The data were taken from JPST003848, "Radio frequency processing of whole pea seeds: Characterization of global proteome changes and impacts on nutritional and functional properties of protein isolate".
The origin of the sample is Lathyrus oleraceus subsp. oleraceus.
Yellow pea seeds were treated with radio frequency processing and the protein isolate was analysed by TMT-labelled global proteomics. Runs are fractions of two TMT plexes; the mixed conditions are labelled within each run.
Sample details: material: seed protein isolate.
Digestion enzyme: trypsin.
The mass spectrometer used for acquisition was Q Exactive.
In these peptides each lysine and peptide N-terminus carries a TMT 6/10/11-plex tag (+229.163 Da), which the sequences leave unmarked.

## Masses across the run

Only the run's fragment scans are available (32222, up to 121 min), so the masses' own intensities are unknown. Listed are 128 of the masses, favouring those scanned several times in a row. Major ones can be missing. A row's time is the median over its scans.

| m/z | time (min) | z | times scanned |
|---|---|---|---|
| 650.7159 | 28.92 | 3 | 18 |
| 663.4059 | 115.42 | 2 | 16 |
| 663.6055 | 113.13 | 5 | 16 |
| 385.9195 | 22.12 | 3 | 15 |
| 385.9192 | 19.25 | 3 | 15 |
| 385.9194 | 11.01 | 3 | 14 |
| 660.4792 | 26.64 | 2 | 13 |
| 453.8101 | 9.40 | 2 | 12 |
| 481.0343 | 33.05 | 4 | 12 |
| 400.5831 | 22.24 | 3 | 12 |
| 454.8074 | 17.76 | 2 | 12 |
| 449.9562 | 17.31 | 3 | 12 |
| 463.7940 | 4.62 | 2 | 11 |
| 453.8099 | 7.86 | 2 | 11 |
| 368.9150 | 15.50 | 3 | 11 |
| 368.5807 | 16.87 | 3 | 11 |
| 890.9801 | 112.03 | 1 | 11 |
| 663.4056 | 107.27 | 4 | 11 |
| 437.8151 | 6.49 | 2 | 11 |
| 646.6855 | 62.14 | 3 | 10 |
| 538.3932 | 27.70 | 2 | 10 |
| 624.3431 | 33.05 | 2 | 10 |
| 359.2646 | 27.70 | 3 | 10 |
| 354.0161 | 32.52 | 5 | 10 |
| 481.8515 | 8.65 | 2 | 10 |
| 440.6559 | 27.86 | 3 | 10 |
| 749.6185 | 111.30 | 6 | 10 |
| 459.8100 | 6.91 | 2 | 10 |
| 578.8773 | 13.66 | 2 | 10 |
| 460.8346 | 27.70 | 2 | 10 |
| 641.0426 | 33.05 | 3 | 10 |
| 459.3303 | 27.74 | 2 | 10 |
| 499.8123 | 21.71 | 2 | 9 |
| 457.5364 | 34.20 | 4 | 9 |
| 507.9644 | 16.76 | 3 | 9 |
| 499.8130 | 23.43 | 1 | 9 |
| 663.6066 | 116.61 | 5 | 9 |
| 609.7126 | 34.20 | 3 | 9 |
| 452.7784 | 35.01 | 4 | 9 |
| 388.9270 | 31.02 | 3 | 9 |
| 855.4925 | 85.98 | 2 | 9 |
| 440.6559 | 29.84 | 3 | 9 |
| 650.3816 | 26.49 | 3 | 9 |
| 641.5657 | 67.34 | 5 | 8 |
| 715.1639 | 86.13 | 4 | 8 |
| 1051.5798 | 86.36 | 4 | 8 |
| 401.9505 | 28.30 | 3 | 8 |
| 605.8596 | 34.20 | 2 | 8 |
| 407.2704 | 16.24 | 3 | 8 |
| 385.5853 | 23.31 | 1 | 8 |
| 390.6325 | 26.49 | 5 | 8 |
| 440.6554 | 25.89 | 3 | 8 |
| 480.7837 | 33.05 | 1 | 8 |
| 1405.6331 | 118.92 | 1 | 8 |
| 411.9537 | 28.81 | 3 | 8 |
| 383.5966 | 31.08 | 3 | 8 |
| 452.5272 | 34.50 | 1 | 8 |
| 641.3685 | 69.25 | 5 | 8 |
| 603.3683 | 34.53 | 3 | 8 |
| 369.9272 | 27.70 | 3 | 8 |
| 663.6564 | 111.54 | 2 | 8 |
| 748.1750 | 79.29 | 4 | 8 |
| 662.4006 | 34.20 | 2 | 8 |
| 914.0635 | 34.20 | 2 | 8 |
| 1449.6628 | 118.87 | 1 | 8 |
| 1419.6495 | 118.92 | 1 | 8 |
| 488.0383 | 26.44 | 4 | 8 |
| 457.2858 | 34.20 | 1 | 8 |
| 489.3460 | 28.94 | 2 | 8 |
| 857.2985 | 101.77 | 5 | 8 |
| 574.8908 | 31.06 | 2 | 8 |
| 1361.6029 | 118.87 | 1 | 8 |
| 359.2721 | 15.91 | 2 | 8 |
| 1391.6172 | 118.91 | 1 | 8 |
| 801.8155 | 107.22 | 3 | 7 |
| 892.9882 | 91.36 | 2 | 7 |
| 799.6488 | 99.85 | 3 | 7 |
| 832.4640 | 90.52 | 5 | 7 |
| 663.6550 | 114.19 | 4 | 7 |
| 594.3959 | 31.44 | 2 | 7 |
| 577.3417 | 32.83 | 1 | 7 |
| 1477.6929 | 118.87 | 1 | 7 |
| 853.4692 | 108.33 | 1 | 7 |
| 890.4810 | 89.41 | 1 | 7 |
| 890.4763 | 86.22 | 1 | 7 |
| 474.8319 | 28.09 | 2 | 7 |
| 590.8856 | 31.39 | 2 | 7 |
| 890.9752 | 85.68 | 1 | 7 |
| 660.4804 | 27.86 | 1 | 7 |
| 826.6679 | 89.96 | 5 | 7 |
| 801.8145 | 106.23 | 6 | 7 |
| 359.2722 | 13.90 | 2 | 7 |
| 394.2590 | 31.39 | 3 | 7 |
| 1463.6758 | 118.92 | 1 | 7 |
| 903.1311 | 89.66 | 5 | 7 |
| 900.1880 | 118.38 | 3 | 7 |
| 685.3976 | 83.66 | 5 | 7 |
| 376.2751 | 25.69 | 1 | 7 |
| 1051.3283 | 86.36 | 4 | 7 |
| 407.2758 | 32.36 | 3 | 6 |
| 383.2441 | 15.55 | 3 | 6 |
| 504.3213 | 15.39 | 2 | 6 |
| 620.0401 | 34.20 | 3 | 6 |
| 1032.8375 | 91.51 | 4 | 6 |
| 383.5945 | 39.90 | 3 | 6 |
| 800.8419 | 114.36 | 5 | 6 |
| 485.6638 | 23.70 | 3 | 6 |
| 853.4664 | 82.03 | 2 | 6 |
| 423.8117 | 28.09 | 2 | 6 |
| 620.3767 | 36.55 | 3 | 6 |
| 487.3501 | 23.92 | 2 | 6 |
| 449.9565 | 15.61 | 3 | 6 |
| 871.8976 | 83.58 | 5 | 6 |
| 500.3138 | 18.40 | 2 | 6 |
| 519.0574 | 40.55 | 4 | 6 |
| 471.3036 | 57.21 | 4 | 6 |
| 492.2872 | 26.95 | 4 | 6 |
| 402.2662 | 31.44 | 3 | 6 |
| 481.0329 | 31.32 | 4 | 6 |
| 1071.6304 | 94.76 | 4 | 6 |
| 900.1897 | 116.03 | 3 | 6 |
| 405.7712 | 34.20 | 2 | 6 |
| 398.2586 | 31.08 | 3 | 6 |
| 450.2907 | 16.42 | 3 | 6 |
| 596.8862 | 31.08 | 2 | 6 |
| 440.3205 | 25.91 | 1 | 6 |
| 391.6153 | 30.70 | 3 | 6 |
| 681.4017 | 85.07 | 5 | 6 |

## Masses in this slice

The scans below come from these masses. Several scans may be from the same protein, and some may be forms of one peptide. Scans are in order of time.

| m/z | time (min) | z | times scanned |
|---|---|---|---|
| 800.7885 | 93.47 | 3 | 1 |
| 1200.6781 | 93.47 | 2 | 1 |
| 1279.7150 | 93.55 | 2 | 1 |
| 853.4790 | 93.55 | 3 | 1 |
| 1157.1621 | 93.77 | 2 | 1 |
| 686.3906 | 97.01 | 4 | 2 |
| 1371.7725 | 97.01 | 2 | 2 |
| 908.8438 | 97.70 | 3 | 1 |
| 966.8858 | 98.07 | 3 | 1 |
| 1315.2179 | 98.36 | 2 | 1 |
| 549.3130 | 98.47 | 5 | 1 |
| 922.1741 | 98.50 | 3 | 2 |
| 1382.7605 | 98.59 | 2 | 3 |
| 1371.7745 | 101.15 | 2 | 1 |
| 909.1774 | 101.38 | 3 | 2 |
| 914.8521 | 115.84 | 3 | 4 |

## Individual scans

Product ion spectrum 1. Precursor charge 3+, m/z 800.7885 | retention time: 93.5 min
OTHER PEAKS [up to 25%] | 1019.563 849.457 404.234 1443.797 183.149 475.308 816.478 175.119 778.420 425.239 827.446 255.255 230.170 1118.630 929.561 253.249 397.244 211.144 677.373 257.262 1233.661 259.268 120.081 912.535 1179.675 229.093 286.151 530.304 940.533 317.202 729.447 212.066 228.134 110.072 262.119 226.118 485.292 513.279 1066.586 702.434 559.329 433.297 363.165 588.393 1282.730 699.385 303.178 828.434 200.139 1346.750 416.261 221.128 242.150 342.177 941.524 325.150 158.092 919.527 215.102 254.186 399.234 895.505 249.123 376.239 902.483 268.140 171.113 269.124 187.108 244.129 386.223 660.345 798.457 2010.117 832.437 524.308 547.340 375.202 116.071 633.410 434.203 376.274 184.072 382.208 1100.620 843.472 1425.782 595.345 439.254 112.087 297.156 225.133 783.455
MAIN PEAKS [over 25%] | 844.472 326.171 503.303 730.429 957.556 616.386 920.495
ID: SSVINNLPLDVVAATFNLQR
Confidence in the match: 0.99
Lower-ranked matches: -
From: Legumin A2 (LEGA2, P15838) (or a close relative)
Peak identities: 175.119 = y1 +R, 303.178 = y2 +Q, 416.261 = y3 +L, 530.304 = y4 +N, 677.373 = y5 +F, 778.420 = y6 +T, 849.457 = y7 +A, 920.495 = y8 +A, 1019.563 = y9 +V, 1118.630 = y10 +V, 1233.661 = y11 +D, 1346.750 = y12 +L, 1443.797 = y13 +P, 317.202 = b1 +S, 404.234 = b2 +S, 503.303 = b3 +V, 616.386 = b4 +I, 730.429 = b5 +N, 844.472 = b6 +N, 957.556 = b7 +L, 1282.730 = b10 +PLD, 158.092 = y1-NH3, 286.151 = y2-NH3, 399.234 = y3-NH3, 513.279 = y4-NH3, 660.345 = y5-NH3, 832.437 = y7-NH3, 902.483 = y8-H2O, 1100.620 = y10-H2O, 1425.782 = y13-H2O, 386.223 = b2-H2O, 485.292 = b3-H2O, 827.446 = b6-NH3, 940.533 = b7-NH3, 376.239 = a2, 475.308 = a3, 588.393 = a4, 702.434 = a5, 816.478 = a6, 929.561 = a7, 171.113 = VA internal, 183.149 = LP-CO internal, 187.108 = SV internal, 200.139 = IN-CO internal, 211.144 = LP internal, 215.102 = DV internal, 221.128 = TF-CO internal, 226.118 = AAT-H2O internal, 228.134 = IN internal, 229.093 = NN internal, 242.150 = LQ internal, 244.129 = AAT internal, 249.123 = TF internal, 262.119 = FN internal, 326.171 = PLD internal, 342.177 = INN internal, 363.165 = TFN internal, 375.202 = FNL internal, 425.239 = PLDV internal, 434.203 = ATFN internal, 439.254 = LPLD internal, 524.308 = PLDVV internal, 595.345 = PLDVVA internal, 112.087 = imm(R-NH3), 120.081 = imm(F), 230.170 = tag ion

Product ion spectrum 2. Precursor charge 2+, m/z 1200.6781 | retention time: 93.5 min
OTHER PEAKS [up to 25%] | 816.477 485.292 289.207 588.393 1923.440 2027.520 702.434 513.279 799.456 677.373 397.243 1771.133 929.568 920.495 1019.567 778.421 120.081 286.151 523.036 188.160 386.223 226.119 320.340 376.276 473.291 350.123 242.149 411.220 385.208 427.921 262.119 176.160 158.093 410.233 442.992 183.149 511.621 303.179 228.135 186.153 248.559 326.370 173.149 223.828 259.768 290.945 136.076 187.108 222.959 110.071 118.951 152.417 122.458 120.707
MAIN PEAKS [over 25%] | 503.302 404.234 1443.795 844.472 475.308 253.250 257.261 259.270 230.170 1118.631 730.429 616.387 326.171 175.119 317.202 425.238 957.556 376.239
Same neutral mass as scan 1, at another charge and at about the same time. The peaks in common include that scan's y1, y2, y5, y6, y8, y9, y10 and y13.
ID: SSVINNLPLDVVAATFNLQR
Confidence in the match: 0.99
Lower-ranked matches: -
From: Legumin A2 (LEGA2, P15838) (or a close relative)
Peak identities: 175.119 = y1 +R, 303.179 = y2 +Q, 677.373 = y5 +FNL, 778.421 = y6 +T, 920.495 = y8 +AA, 1019.567 = y9 +V, 1118.631 = y10 +V, 1443.795 = y13 +PLD, 317.202 = b1 +S, 404.234 = b2 +S, 503.302 = b3 +V, 616.387 = b4 +I, 730.429 = b5 +N, 844.472 = b6 +N, 957.556 = b7 +L, 158.093 = y1-NH3, 286.151 = y2-NH3, 513.279 = y4-NH3, 386.223 = b2-H2O, 485.292 = b3-H2O, 289.207 = a1, 376.239 = a2, 475.308 = a3, 588.393 = a4, 702.434 = a5, 816.477 = a6, 929.568 = a7, 187.108 = SV internal, 228.135 = IN internal, 242.149 = LQ internal, 262.119 = FN internal, 326.171 = PLD internal, 385.208 = DVVA internal, 425.238 = PLDV internal, 120.081 = imm(F), 230.170 = tag ion

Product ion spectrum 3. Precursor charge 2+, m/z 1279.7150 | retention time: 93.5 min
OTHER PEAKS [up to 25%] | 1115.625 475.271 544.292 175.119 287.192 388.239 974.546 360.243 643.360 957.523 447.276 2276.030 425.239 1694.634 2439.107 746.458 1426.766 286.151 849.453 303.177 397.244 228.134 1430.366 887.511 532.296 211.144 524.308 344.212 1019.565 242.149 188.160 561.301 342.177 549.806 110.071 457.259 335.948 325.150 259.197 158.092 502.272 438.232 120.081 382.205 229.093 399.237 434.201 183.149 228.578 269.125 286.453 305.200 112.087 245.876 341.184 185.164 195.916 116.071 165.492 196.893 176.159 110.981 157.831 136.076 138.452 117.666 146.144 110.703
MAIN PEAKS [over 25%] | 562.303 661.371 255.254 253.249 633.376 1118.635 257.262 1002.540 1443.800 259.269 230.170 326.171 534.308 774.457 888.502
Compared with scan 1, the neutral mass is about 158.07 Da heavier. Recurring here: scan 1's y1, y2, y7, y9, y10 and y13. Moved by the same mass: scan 1's b1 to 475.271 (b3 here), b2 to 562.303 (b4 here), b3 to 661.371 (b5 here), b4 to 774.457 (b6 here), b5 to 888.502 (b7 here).
ID: GTSSVINNLPLDVVAATFNLQR
Confidence in the match: 0.99
Lower-ranked matches: -
From: Legumin A2 (LEGA2, P15838) (or a close relative)
Peak identities: 175.119 = y1 +R, 303.177 = y2 +Q, 849.453 = y7, 1019.565 = y9 +VA, 1118.635 = y10 +V, 1443.800 = y13 +PLD, 287.192 = b1 +G, 388.239 = b2 +T, 475.271 = b3 +S, 562.303 = b4 +S, 661.371 = b5 +V, 774.457 = b6 +I, 888.502 = b7 +N, 1002.540 = b8 +N, 1115.625 = b9 +L, 158.092 = y1-NH3, 286.151 = y2-NH3, 399.237 = y3-NH3, 1426.766 = y13-NH3, 457.259 = b3-H2O, 544.292 = b4-H2O, 643.360 = b5-H2O, 259.197 = a1, 360.243 = a2, 447.276 = a3, 534.308 = a4, 633.376 = a5, 746.458 = a6, 974.546 = a8, 183.149 = LP-CO internal, 211.144 = LP internal, 228.134 = IN internal, 229.093 = NN internal, 242.149 = LQ internal, 326.171 = PLD internal, 342.177 = INN internal, 425.239 = PLDV internal, 434.201 = ATFN internal, 524.308 = PLDVV internal, 112.087 = imm(R-NH3), 120.081 = imm(F), 230.170 = tag ion

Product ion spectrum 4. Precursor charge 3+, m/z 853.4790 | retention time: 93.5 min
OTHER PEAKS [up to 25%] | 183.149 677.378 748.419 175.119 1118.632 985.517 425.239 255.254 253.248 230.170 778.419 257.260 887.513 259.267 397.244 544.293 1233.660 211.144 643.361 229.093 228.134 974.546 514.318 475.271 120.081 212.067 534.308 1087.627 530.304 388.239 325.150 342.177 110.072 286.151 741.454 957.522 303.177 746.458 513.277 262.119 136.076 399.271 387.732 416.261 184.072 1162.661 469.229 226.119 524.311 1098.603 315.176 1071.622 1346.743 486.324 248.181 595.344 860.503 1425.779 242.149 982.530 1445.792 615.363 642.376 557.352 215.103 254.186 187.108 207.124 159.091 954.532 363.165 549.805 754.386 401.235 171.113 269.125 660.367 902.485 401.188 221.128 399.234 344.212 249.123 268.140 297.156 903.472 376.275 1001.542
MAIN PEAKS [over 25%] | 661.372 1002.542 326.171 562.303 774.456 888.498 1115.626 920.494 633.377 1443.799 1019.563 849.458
The same neutral mass as scan 3, in a different charge state and at about the same time. The peaks in common include scan 3's b8, b9, y1, y2, y7, y9, y10 and y13.
ID: GTSSVINNLPLDVVAATFNLQR
Confidence in the match: 0.99
Lower-ranked matches: -
From: Legumin A2 (LEGA2, P15838) (or a close relative)
Peak identities: 175.119 = y1 +R, 303.177 = y2 +Q, 416.261 = y3 +L, 530.304 = y4 +N, 677.378 = y5 +F, 778.419 = y6 +T, 849.458 = y7 +A, 920.494 = y8 +A, 1019.563 = y9 +V, 1118.632 = y10 +V, 1233.660 = y11 +D, 1346.743 = y12 +L, 1443.799 = y13 +P, 388.239 = b2 +GT, 475.271 = b3 +S, 562.303 = b4 +S, 661.372 = b5 +V, 774.456 = b6 +I, 888.498 = b7 +N, 1002.542 = b8 +N, 1115.626 = b9 +L, 286.151 = y2-NH3, 399.234 = y3-NH3, 513.277 = y4-NH3, 902.485 = y8-H2O, 903.472 = y8-NH3, 1425.779 = y13-H2O, 544.293 = b4-H2O, 643.361 = b5-H2O, 985.517 = b8-NH3, 1098.603 = b9-NH3, 534.308 = a4, 633.377 = a5, 746.458 = a6, 860.503 = a7, 974.546 = a8, 1087.627 = a9, 171.113 = VA internal, 183.149 = LP-CO internal, 187.108 = SV internal, 211.144 = LP internal, 215.103 = DV internal, 221.128 = TF-CO internal, 228.134 = IN internal, 229.093 = NN internal, 242.149 = LQ internal, 249.123 = TF internal, 262.119 = FN internal, 326.171 = PLD internal, 342.177 = INN internal, 363.165 = TFN internal, 425.239 = PLDV internal, 524.311 = PLDVV internal, 595.344 = PLDVVA internal, 120.081 = imm(F), 230.170 = tag ion

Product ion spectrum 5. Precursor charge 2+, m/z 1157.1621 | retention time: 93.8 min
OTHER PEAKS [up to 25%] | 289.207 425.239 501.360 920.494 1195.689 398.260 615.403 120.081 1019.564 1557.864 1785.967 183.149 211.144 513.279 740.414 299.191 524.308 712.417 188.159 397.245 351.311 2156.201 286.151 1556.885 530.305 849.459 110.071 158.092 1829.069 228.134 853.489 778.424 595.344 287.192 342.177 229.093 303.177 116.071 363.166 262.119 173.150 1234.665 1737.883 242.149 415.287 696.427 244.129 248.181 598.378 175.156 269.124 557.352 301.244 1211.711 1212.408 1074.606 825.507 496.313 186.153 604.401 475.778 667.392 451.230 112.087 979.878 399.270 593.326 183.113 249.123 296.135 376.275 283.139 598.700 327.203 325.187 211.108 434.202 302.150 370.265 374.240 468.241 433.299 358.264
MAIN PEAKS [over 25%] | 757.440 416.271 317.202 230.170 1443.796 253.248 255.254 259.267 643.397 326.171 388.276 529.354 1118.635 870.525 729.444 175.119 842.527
Compared with scan 2, this peptide measures about 87.03 Da lighter. Shared peaks include that scan's b1, y1, y2, y6, y8, y9, y10 and y13. Shifted by that mass: scan 2's b3 to 416.271 (b2 here), b4 to 529.354 (b3 here), b5 to 643.397 (b4 here), b6 to 757.440 (b5 here), b7 to 870.525 (b6 here).
ID: SVINNLPLDVVAATFNLQR
Confidence in the match: 0.99
Lower-ranked matches: -
From: Legumin A2 (LEGA2, P15838) (or a close relative)
Peak identities: 175.119 = y1 +R, 303.177 = y2 +Q, 530.305 = y4 +NL, 778.424 = y6 +TF, 849.459 = y7 +A, 920.494 = y8 +A, 1019.564 = y9 +V, 1118.635 = y10 +V, 1443.796 = y13 +PLD, 1556.885 = y14 +L, 317.202 = b1 +S, 416.271 = b2 +V, 529.354 = b3 +I, 643.397 = b4 +N, 757.440 = b5 +N, 870.525 = b6 +L, 1195.689 = b9 +PLD, 158.092 = y1-NH3, 286.151 = y2-NH3, 513.279 = y4-NH3, 398.260 = b2-H2O, 740.414 = b5-NH3, 289.207 = a1, 388.276 = a2, 501.360 = a3, 615.403 = a4, 729.444 = a5, 842.527 = a6, 183.149 = LP-CO internal, 211.144 = LP internal, 228.134 = IN internal, 229.093 = NN internal, 242.149 = LQ internal, 244.129 = AAT internal, 249.123 = TF internal, 262.119 = FN internal, 325.187 = NLP internal, 326.171 = PLD internal, 327.203 = VIN internal, 342.177 = INN internal, 363.166 = TFN internal, 425.239 = PLDV internal, 434.202 = ATFN internal, 524.308 = PLDVV internal, 595.344 = PLDVVA internal, 112.087 = imm(R-NH3), 120.081 = imm(F), 230.170 = tag ion

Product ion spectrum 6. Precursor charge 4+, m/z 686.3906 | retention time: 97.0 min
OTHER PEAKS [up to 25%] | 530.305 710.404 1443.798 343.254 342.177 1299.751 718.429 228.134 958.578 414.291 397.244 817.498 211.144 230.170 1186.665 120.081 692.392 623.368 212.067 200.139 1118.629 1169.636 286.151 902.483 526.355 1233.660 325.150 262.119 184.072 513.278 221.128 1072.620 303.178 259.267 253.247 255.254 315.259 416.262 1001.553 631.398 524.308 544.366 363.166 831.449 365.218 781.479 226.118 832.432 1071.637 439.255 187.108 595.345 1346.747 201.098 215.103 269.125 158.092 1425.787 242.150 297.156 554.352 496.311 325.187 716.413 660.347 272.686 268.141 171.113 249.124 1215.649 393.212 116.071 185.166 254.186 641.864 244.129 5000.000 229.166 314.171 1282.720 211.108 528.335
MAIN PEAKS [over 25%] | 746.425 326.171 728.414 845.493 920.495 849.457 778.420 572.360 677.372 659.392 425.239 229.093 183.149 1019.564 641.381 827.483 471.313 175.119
Compared with scan 3, the neutral mass is about 184.12 Da heavier. Recurring here: scan 3's y1, y2, y7, y9, y10 and y13. Shifted by that mass: scan 3's b1 to 471.313 (b3 here), b2 to 572.360 (b4 here), b3 to 659.392 (b5 here), b4 to 746.425 (b6 here), b5 to 845.493 (b7 here).
ID: LAGTSSVINNLPLDVVAATFNLQR
Confidence in the match: 0.99
Lower-ranked matches: -
From: Legumin A2 (LEGA2, P15838) (or a close relative)
Peak identities: 175.119 = y1 +R, 303.178 = y2 +Q, 416.262 = y3 +L, 530.305 = y4 +N, 677.372 = y5 +F, 778.420 = y6 +T, 849.457 = y7 +A, 920.495 = y8 +A, 1019.564 = y9 +V, 1118.629 = y10 +V, 1233.660 = y11 +D, 1346.747 = y12 +L, 1443.798 = y13 +P, 343.254 = b1 +L, 414.291 = b2 +A, 471.313 = b3 +G, 572.360 = b4 +T, 659.392 = b5 +S, 746.425 = b6 +S, 845.493 = b7 +V, 958.578 = b8 +I, 1072.620 = b9 +N, 1186.665 = b10 +N, 1299.751 = b11 +L, 158.092 = y1-NH3, 286.151 = y2-NH3, 513.278 = y4-NH3, 660.347 = y5-NH3, 831.449 = y7-H2O, 832.432 = y7-NH3, 902.483 = y8-H2O, 1001.553 = y9-H2O, 1215.649 = y11-H2O, 1425.787 = y13-H2O, 554.352 = b4-H2O, 641.381 = b5-H2O, 728.414 = b6-H2O, 827.483 = b7-H2O, 1169.636 = b10-NH3, 1282.720 = b11-NH3, 315.259 = a1, 544.366 = a4, 631.398 = a5, 718.429 = a6, 817.498 = a7, 171.113 = VA internal, 183.149 = LP-CO internal, 187.108 = SV internal, 200.139 = IN-CO internal, 201.098 = NN-CO internal, 211.144 = LP internal, 215.103 = DV internal, 221.128 = TF-CO internal, 226.118 = AAT-H2O internal, 228.134 = IN internal, 229.093 = NN internal, 242.150 = LQ internal, 244.129 = AAT internal, 249.124 = TF internal, 262.119 = FN internal, 314.171 = DVV internal, 325.187 = NLP internal, 326.171 = PLD internal, 342.177 = INN internal, 363.166 = TFN internal, 425.239 = PLDV internal, 439.255 = LPLD internal, 524.308 = PLDVV internal, 595.345 = PLDVVA internal, 120.081 = imm(F), 230.170 = tag ion

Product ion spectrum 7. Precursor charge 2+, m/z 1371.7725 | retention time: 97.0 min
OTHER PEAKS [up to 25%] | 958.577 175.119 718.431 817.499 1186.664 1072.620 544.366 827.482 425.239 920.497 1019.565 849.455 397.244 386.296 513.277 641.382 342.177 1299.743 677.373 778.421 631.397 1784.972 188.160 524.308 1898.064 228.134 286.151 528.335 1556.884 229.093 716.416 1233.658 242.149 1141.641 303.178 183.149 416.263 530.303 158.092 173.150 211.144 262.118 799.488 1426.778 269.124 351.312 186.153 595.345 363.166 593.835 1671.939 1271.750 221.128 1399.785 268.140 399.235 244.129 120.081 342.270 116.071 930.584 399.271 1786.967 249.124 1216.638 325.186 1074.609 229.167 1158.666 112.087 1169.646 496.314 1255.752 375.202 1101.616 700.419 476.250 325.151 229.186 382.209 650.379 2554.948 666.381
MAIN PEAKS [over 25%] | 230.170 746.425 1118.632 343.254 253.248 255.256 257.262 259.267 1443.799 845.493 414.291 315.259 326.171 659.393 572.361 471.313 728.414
The same neutral mass as scan 6, at another charge and at about the same time. Shared peaks include that scan's y5, y6, y7, y8, y9, y10, y11 and y13.
ID: LAGTSSVINNLPLDVVAATFNLQR
Confidence in the match: 0.99
Lower-ranked matches: -
From: Legumin A2 (LEGA2, P15838) (or a close relative)
Peak identities: 175.119 = y1 +R, 303.178 = y2 +Q, 416.263 = y3 +L, 530.303 = y4 +N, 677.373 = y5 +F, 778.421 = y6 +T, 849.455 = y7 +A, 920.497 = y8 +A, 1019.565 = y9 +V, 1118.632 = y10 +V, 1233.658 = y11 +D, 1443.799 = y13 +PL, 1556.884 = y14 +L, 1784.972 = y16 +NN, 1898.064 = y17 +I, 343.254 = b1 +L, 414.291 = b2 +A, 471.313 = b3 +G, 572.361 = b4 +T, 659.393 = b5 +S, 746.425 = b6 +S, 845.493 = b7 +V, 958.577 = b8 +I, 1072.620 = b9 +N, 1186.664 = b10 +N, 1299.743 = b11 +L, 158.092 = y1-NH3, 286.151 = y2-NH3, 399.235 = y3-NH3, 513.277 = y4-NH3, 1216.638 = y11-NH3, 1426.778 = y13-NH3, 641.382 = b5-H2O, 728.414 = b6-H2O, 827.482 = b7-H2O, 1169.646 = b10-NH3, 315.259 = a1, 386.296 = a2, 544.366 = a4, 631.397 = a5, 718.431 = a6, 817.499 = a7, 930.584 = a8, 1158.666 = a10, 1271.750 = a11, 183.149 = LP-CO internal, 211.144 = LP internal, 221.128 = TF-CO internal, 228.134 = IN internal, 229.093 = NN internal, 242.149 = LQ internal, 244.129 = AAT internal, 249.124 = TF internal, 262.118 = FN internal, 325.186 = NLP internal, 326.171 = PLD internal, 342.177 = INN internal, 363.166 = TFN internal, 375.202 = FNL internal, 425.239 = PLDV internal, 476.250 = TFNL internal, 524.308 = PLDVV internal, 595.345 = PLDVVA internal, 112.087 = imm(R-NH3), 120.081 = imm(F), 230.170 = tag ion

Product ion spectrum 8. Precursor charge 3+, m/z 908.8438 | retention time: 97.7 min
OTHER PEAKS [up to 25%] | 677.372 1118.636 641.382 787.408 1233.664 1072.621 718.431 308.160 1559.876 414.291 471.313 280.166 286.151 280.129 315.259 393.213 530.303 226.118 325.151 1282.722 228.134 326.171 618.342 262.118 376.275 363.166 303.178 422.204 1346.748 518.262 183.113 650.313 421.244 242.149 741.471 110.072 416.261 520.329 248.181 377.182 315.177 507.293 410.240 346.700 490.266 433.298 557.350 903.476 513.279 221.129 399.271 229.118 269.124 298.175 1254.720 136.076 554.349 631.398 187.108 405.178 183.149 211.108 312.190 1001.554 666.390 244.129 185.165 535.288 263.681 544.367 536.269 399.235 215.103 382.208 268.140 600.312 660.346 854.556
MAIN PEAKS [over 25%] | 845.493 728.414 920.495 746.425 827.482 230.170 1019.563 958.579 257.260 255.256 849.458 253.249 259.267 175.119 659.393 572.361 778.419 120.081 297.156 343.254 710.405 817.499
ID: unassigned

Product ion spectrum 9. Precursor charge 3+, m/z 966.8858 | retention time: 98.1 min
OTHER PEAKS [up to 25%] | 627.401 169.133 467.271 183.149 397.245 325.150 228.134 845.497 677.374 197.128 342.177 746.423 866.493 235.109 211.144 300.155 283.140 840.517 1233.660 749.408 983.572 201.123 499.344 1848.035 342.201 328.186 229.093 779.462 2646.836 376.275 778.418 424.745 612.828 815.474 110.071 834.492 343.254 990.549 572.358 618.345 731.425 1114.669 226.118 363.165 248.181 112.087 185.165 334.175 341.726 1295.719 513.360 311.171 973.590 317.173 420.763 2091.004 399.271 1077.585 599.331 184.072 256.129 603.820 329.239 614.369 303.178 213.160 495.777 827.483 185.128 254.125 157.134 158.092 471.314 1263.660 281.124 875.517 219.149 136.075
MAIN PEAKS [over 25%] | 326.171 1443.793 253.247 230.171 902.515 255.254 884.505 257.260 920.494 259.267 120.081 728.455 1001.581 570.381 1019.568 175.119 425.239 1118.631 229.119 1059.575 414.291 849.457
Relative to scan 6, this peptide measures about 156.10 Da heavier. The peaks in common include that scan's y5, y6, y7, y8, y9, y10, y11 and y13. Moved by the same mass: scan 6's b4 to 728.455 (b5 here), b6 to 902.515 (b7 here), b7 to 1001.581 (b8 here), b8 to 1114.669 (b9 here).
ID: RLAGTSSVINNLPLDVVAATFNLQR
Confidence in the match: 0.99
Lower-ranked matches: -
From: Legumin A2 (LEGA2, P15838) (or a close relative)
Peak identities: 175.119 = y1 +R, 303.178 = y2 +Q, 677.374 = y5 +FNL, 778.418 = y6 +T, 849.457 = y7 +A, 920.494 = y8 +A, 1019.568 = y9 +V, 1118.631 = y10 +V, 1233.660 = y11 +D, 1443.793 = y13 +PL, 728.455 = b5, 902.515 = b7 +SS, 1001.581 = b8 +V, 1114.669 = b9 +I, 158.092 = y1-NH3, 990.549 = y18-NH3^2, 1077.585 = y20-NH3^2, 884.505 = b7-H2O, 983.572 = b8-H2O, 326.171 = PLD internal, 328.186 = LDV internal, 342.177 = INN internal, 363.165 = TFN internal, 425.239 = PLDV internal, 112.087 = imm(R-NH3), 120.081 = imm(F), 230.171 = tag ion

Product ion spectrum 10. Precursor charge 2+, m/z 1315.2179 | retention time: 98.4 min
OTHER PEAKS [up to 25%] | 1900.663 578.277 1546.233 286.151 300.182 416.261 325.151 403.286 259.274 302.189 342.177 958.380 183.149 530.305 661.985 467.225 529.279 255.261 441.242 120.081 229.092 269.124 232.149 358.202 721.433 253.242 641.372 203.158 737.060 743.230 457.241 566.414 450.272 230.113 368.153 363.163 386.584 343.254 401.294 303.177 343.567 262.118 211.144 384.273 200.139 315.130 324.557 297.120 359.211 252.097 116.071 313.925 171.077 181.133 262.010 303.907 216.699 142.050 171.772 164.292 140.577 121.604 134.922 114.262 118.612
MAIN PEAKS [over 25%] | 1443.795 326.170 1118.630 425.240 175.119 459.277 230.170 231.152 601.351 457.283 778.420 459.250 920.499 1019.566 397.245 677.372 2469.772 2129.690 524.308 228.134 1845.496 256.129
Compared with scan 3, this peptide measures about 71.01 Da heavier. Recurring here: scan 3's y1, y2, y9, y10 and y13.
ID: AGTSSVINNLPLDVVAATFNLQR
Confidence in the match: 0.90
Lower-ranked matches: -
From: Legumin A2 (LEGA2, P15838) (or a close relative)
Peak identities: 175.119 = y1 +R, 303.177 = y2 +Q, 416.261 = y3 +L, 530.305 = y4 +N, 677.372 = y5 +F, 778.420 = y6 +T, 920.499 = y8 +AA, 1019.566 = y9 +V, 1118.630 = y10 +V, 1443.795 = y13 +PLD, 459.277 = b3 +AGT, 286.151 = y2-NH3, 326.170 = PLD internal, 342.177 = INN internal, 363.163 = TFN internal, 425.240 = PLDV internal, 441.242 = VINN internal, 524.308 = PLDVV internal, 120.081 = imm(F), 230.170 = tag ion

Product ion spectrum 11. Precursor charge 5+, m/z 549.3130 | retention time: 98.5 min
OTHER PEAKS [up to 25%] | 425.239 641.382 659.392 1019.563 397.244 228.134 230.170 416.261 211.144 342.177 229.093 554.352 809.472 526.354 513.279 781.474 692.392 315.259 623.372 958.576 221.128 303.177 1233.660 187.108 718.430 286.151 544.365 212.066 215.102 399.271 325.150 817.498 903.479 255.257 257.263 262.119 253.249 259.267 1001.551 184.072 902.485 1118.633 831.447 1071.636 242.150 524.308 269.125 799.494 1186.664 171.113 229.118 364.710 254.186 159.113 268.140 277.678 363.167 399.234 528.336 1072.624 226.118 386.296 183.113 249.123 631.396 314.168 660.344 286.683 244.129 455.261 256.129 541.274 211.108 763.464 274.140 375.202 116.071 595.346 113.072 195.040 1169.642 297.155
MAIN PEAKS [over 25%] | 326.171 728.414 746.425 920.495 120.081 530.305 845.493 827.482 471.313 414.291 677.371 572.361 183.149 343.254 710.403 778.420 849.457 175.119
The same neutral mass as scan 7, at another charge. Recurring here: scan 7's y4, y5, y6, y7, y8, y9, y10 and y11.
ID: LAGTSSVINNLPLDVVAATFNLQR
Confidence in the match: 0.99
Lower-ranked matches: -
From: Legumin A2 (LEGA2, P15838) (or a close relative)
Peak identities: 175.119 = y1 +R, 303.177 = y2 +Q, 416.261 = y3 +L, 530.305 = y4 +N, 677.371 = y5 +F, 778.420 = y6 +T, 849.457 = y7 +A, 920.495 = y8 +A, 1019.563 = y9 +V, 1118.633 = y10 +V, 1233.660 = y11 +D, 343.254 = b1 +L, 414.291 = b2 +A, 471.313 = b3 +G, 572.361 = b4 +T, 659.392 = b5 +S, 746.425 = b6 +S, 845.493 = b7 +V, 958.576 = b8 +I, 1072.624 = b9 +N, 1186.664 = b10 +N, 286.151 = y2-NH3, 399.234 = y3-NH3, 513.279 = y4-NH3, 660.344 = y5-NH3, 831.447 = y7-H2O, 902.485 = y8-H2O, 1001.551 = y9-H2O, 554.352 = b4-H2O, 641.382 = b5-H2O, 728.414 = b6-H2O, 827.482 = b7-H2O, 1169.642 = b10-NH3, 315.259 = a1, 386.296 = a2, 544.365 = a4, 631.396 = a5, 718.430 = a6, 817.498 = a7, 159.113 = SV-CO internal, 171.113 = VA internal, 183.149 = LP-CO internal, 187.108 = SV internal, 211.144 = LP internal, 215.102 = DV internal, 221.128 = TF-CO internal, 226.118 = AAT-H2O internal, 228.134 = IN internal, 229.093 = NN internal, 229.118 = LD internal, 242.150 = LQ internal, 244.129 = AAT internal, 249.123 = TF internal, 256.129 = SSV-H2O internal, 262.119 = FN internal, 274.140 = SSV internal, 314.168 = DVV internal, 326.171 = PLD internal, 342.177 = INN internal, 363.167 = TFN internal, 375.202 = FNL internal, 425.239 = PLDV internal, 455.261 = INNL internal, 524.308 = PLDVV internal, 595.346 = PLDVVA internal, 120.081 = imm(F), 230.170 = tag ion

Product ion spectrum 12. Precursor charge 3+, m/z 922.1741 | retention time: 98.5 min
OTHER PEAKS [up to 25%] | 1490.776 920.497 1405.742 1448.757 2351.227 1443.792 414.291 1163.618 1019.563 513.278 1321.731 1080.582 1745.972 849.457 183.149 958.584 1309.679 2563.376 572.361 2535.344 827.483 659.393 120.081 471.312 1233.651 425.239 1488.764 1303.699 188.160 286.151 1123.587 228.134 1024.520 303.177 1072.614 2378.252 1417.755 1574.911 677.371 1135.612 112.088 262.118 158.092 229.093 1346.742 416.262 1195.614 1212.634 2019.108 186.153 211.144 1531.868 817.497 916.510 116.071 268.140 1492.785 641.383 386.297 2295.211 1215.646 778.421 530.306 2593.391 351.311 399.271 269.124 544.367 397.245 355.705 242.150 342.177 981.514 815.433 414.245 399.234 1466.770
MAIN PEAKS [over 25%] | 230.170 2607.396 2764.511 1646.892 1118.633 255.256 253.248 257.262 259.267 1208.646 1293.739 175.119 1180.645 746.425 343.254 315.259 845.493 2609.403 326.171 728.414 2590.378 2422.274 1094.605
ID: unknown

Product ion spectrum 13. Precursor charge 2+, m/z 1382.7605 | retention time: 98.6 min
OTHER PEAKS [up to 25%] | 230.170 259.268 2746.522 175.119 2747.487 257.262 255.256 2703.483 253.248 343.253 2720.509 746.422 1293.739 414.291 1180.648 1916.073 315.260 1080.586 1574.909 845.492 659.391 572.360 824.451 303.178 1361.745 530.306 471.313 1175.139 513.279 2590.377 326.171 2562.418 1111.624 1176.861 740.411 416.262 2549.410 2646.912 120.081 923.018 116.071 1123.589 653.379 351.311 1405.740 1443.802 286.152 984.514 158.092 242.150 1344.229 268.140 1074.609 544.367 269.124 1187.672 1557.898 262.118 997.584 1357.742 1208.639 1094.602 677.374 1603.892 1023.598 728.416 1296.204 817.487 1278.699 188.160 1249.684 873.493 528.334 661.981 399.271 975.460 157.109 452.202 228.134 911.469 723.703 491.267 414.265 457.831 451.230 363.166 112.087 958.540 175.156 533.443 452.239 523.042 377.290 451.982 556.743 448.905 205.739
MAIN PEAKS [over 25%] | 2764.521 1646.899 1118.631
ID: no peptide assigned

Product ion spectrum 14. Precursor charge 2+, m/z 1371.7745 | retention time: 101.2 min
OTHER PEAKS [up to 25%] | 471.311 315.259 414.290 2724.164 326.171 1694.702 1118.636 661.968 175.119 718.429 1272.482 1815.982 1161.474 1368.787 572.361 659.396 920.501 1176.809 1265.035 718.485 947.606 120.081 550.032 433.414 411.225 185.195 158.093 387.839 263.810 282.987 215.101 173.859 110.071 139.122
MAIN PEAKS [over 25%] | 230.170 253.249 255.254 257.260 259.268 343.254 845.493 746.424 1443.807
The same neutral mass as scan 6, in a different charge state, but 4 min later. The peaks in common include that scan's b4, b5, b6, b7, y1, y8, y10 and y13.
ID: LAGTSSVINNLPLDVVAATFNLQR
Confidence in the match: 0.90
Lower-ranked matches: -
From: Legumin A2 (LEGA2, P15838) (or a close relative)
Peak identities: 175.119 = y1 +R, 920.501 = y8, 1118.636 = y10 +VV, 1443.807 = y13 +PLD, 343.254 = b1 +L, 414.290 = b2 +A, 471.311 = b3 +G, 572.361 = b4 +T, 659.396 = b5 +S, 746.424 = b6 +S, 845.493 = b7 +V, 158.093 = y1-NH3, 315.259 = a1, 718.429 = a6, 326.171 = PLD internal, 120.081 = imm(F), 230.170 = tag ion

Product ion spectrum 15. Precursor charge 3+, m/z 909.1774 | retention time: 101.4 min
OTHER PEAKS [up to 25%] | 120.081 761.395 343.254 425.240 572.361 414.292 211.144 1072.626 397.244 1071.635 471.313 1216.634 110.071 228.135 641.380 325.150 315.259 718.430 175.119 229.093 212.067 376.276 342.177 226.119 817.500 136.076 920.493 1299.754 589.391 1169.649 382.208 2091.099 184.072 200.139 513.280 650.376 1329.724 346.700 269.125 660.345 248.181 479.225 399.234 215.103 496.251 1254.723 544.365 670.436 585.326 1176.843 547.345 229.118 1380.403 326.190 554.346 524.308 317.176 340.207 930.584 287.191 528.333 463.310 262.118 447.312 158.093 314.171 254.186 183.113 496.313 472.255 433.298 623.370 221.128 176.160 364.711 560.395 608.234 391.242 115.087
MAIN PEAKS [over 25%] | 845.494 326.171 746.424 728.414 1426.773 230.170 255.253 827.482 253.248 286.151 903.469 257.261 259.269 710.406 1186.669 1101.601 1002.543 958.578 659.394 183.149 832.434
ID: unidentified

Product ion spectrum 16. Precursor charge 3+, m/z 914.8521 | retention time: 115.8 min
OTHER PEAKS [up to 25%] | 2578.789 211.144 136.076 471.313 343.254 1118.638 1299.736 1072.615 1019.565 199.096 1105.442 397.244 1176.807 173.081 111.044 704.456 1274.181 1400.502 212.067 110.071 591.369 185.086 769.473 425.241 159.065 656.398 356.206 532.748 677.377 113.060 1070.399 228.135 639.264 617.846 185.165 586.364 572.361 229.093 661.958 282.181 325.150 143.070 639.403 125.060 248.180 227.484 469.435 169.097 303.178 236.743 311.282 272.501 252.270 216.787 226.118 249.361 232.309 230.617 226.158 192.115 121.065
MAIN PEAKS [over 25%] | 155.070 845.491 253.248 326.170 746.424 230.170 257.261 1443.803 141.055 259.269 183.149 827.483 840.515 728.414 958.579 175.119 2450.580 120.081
Same neutral mass as scan 14, at another charge, but 15 min later. The peaks in common include that scan's b1, b3, b4, b6, b7, y1, y10 and y13.
ID: LAGTSSVINNLPLDVVAATFNLQR
Confidence in the match: 0.99
Lower-ranked matches: -
From: Legumin A2 (LEGA2, P15838) (or a close relative)
Peak identities: 175.119 = y1 +R, 303.178 = y2 +Q, 677.377 = y5 +FNL, 1019.565 = y9, 1118.638 = y10 +V, 1443.803 = y13 +PLD, 343.254 = b1 +L, 471.313 = b3 +AG, 572.361 = b4 +T, 746.424 = b6 +SS, 845.491 = b7 +V, 958.579 = b8 +I, 1072.615 = b9 +N, 1299.736 = b11 +NL, 728.414 = b6-H2O, 827.483 = b7-H2O, 326.170 = PLD internal, 425.241 = PLDV internal, 120.081 = imm(F), 230.170 = tag ion

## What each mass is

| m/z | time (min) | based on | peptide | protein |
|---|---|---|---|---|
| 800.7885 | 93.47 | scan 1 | SSVINNLPLDVVAATFNLQR | LEGA2 (or a close relative) |
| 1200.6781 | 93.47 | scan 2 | SSVINNLPLDVVAATFNLQR | LEGA2 (or a close relative) |
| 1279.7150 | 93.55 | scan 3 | GTSSVINNLPLDVVAATFNLQR | LEGA2 (or a close relative) |
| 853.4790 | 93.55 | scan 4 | GTSSVINNLPLDVVAATFNLQR | LEGA2 (or a close relative) |
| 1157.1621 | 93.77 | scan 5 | SVINNLPLDVVAATFNLQR | LEGA2 (or a close relative) |
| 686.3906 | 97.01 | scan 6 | LAGTSSVINNLPLDVVAATFNLQR | LEGA2 (or a close relative) |
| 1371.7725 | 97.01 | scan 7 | LAGTSSVINNLPLDVVAATFNLQR | LEGA2 (or a close relative) |
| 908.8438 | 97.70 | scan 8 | unassigned | - |
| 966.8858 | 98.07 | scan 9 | RLAGTSSVINNLPLDVVAATFNLQR | LEGA2 (or a close relative) |
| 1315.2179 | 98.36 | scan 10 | AGTSSVINNLPLDVVAATFNLQR | LEGA2 (or a close relative) |
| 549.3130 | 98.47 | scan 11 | LAGTSSVINNLPLDVVAATFNLQR | LEGA2 (or a close relative) |
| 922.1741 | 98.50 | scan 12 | unassigned | - |
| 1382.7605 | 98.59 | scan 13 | unassigned | - |
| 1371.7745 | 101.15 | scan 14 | LAGTSSVINNLPLDVVAATFNLQR | LEGA2 (or a close relative) |
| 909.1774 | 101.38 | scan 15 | unassigned | - |
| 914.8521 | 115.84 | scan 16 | LAGTSSVINNLPLDVVAATFNLQR | LEGA2 (or a close relative) |

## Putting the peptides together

- Scans 1, 2, 3, 4, 5, 6, 7, 9, 10, 11, 14 and 16: 6 peptides of Legumin A2 (LEGA2, P15838). These scans cover residues 469-493 of its 520 residues. Each could also come from a close relative.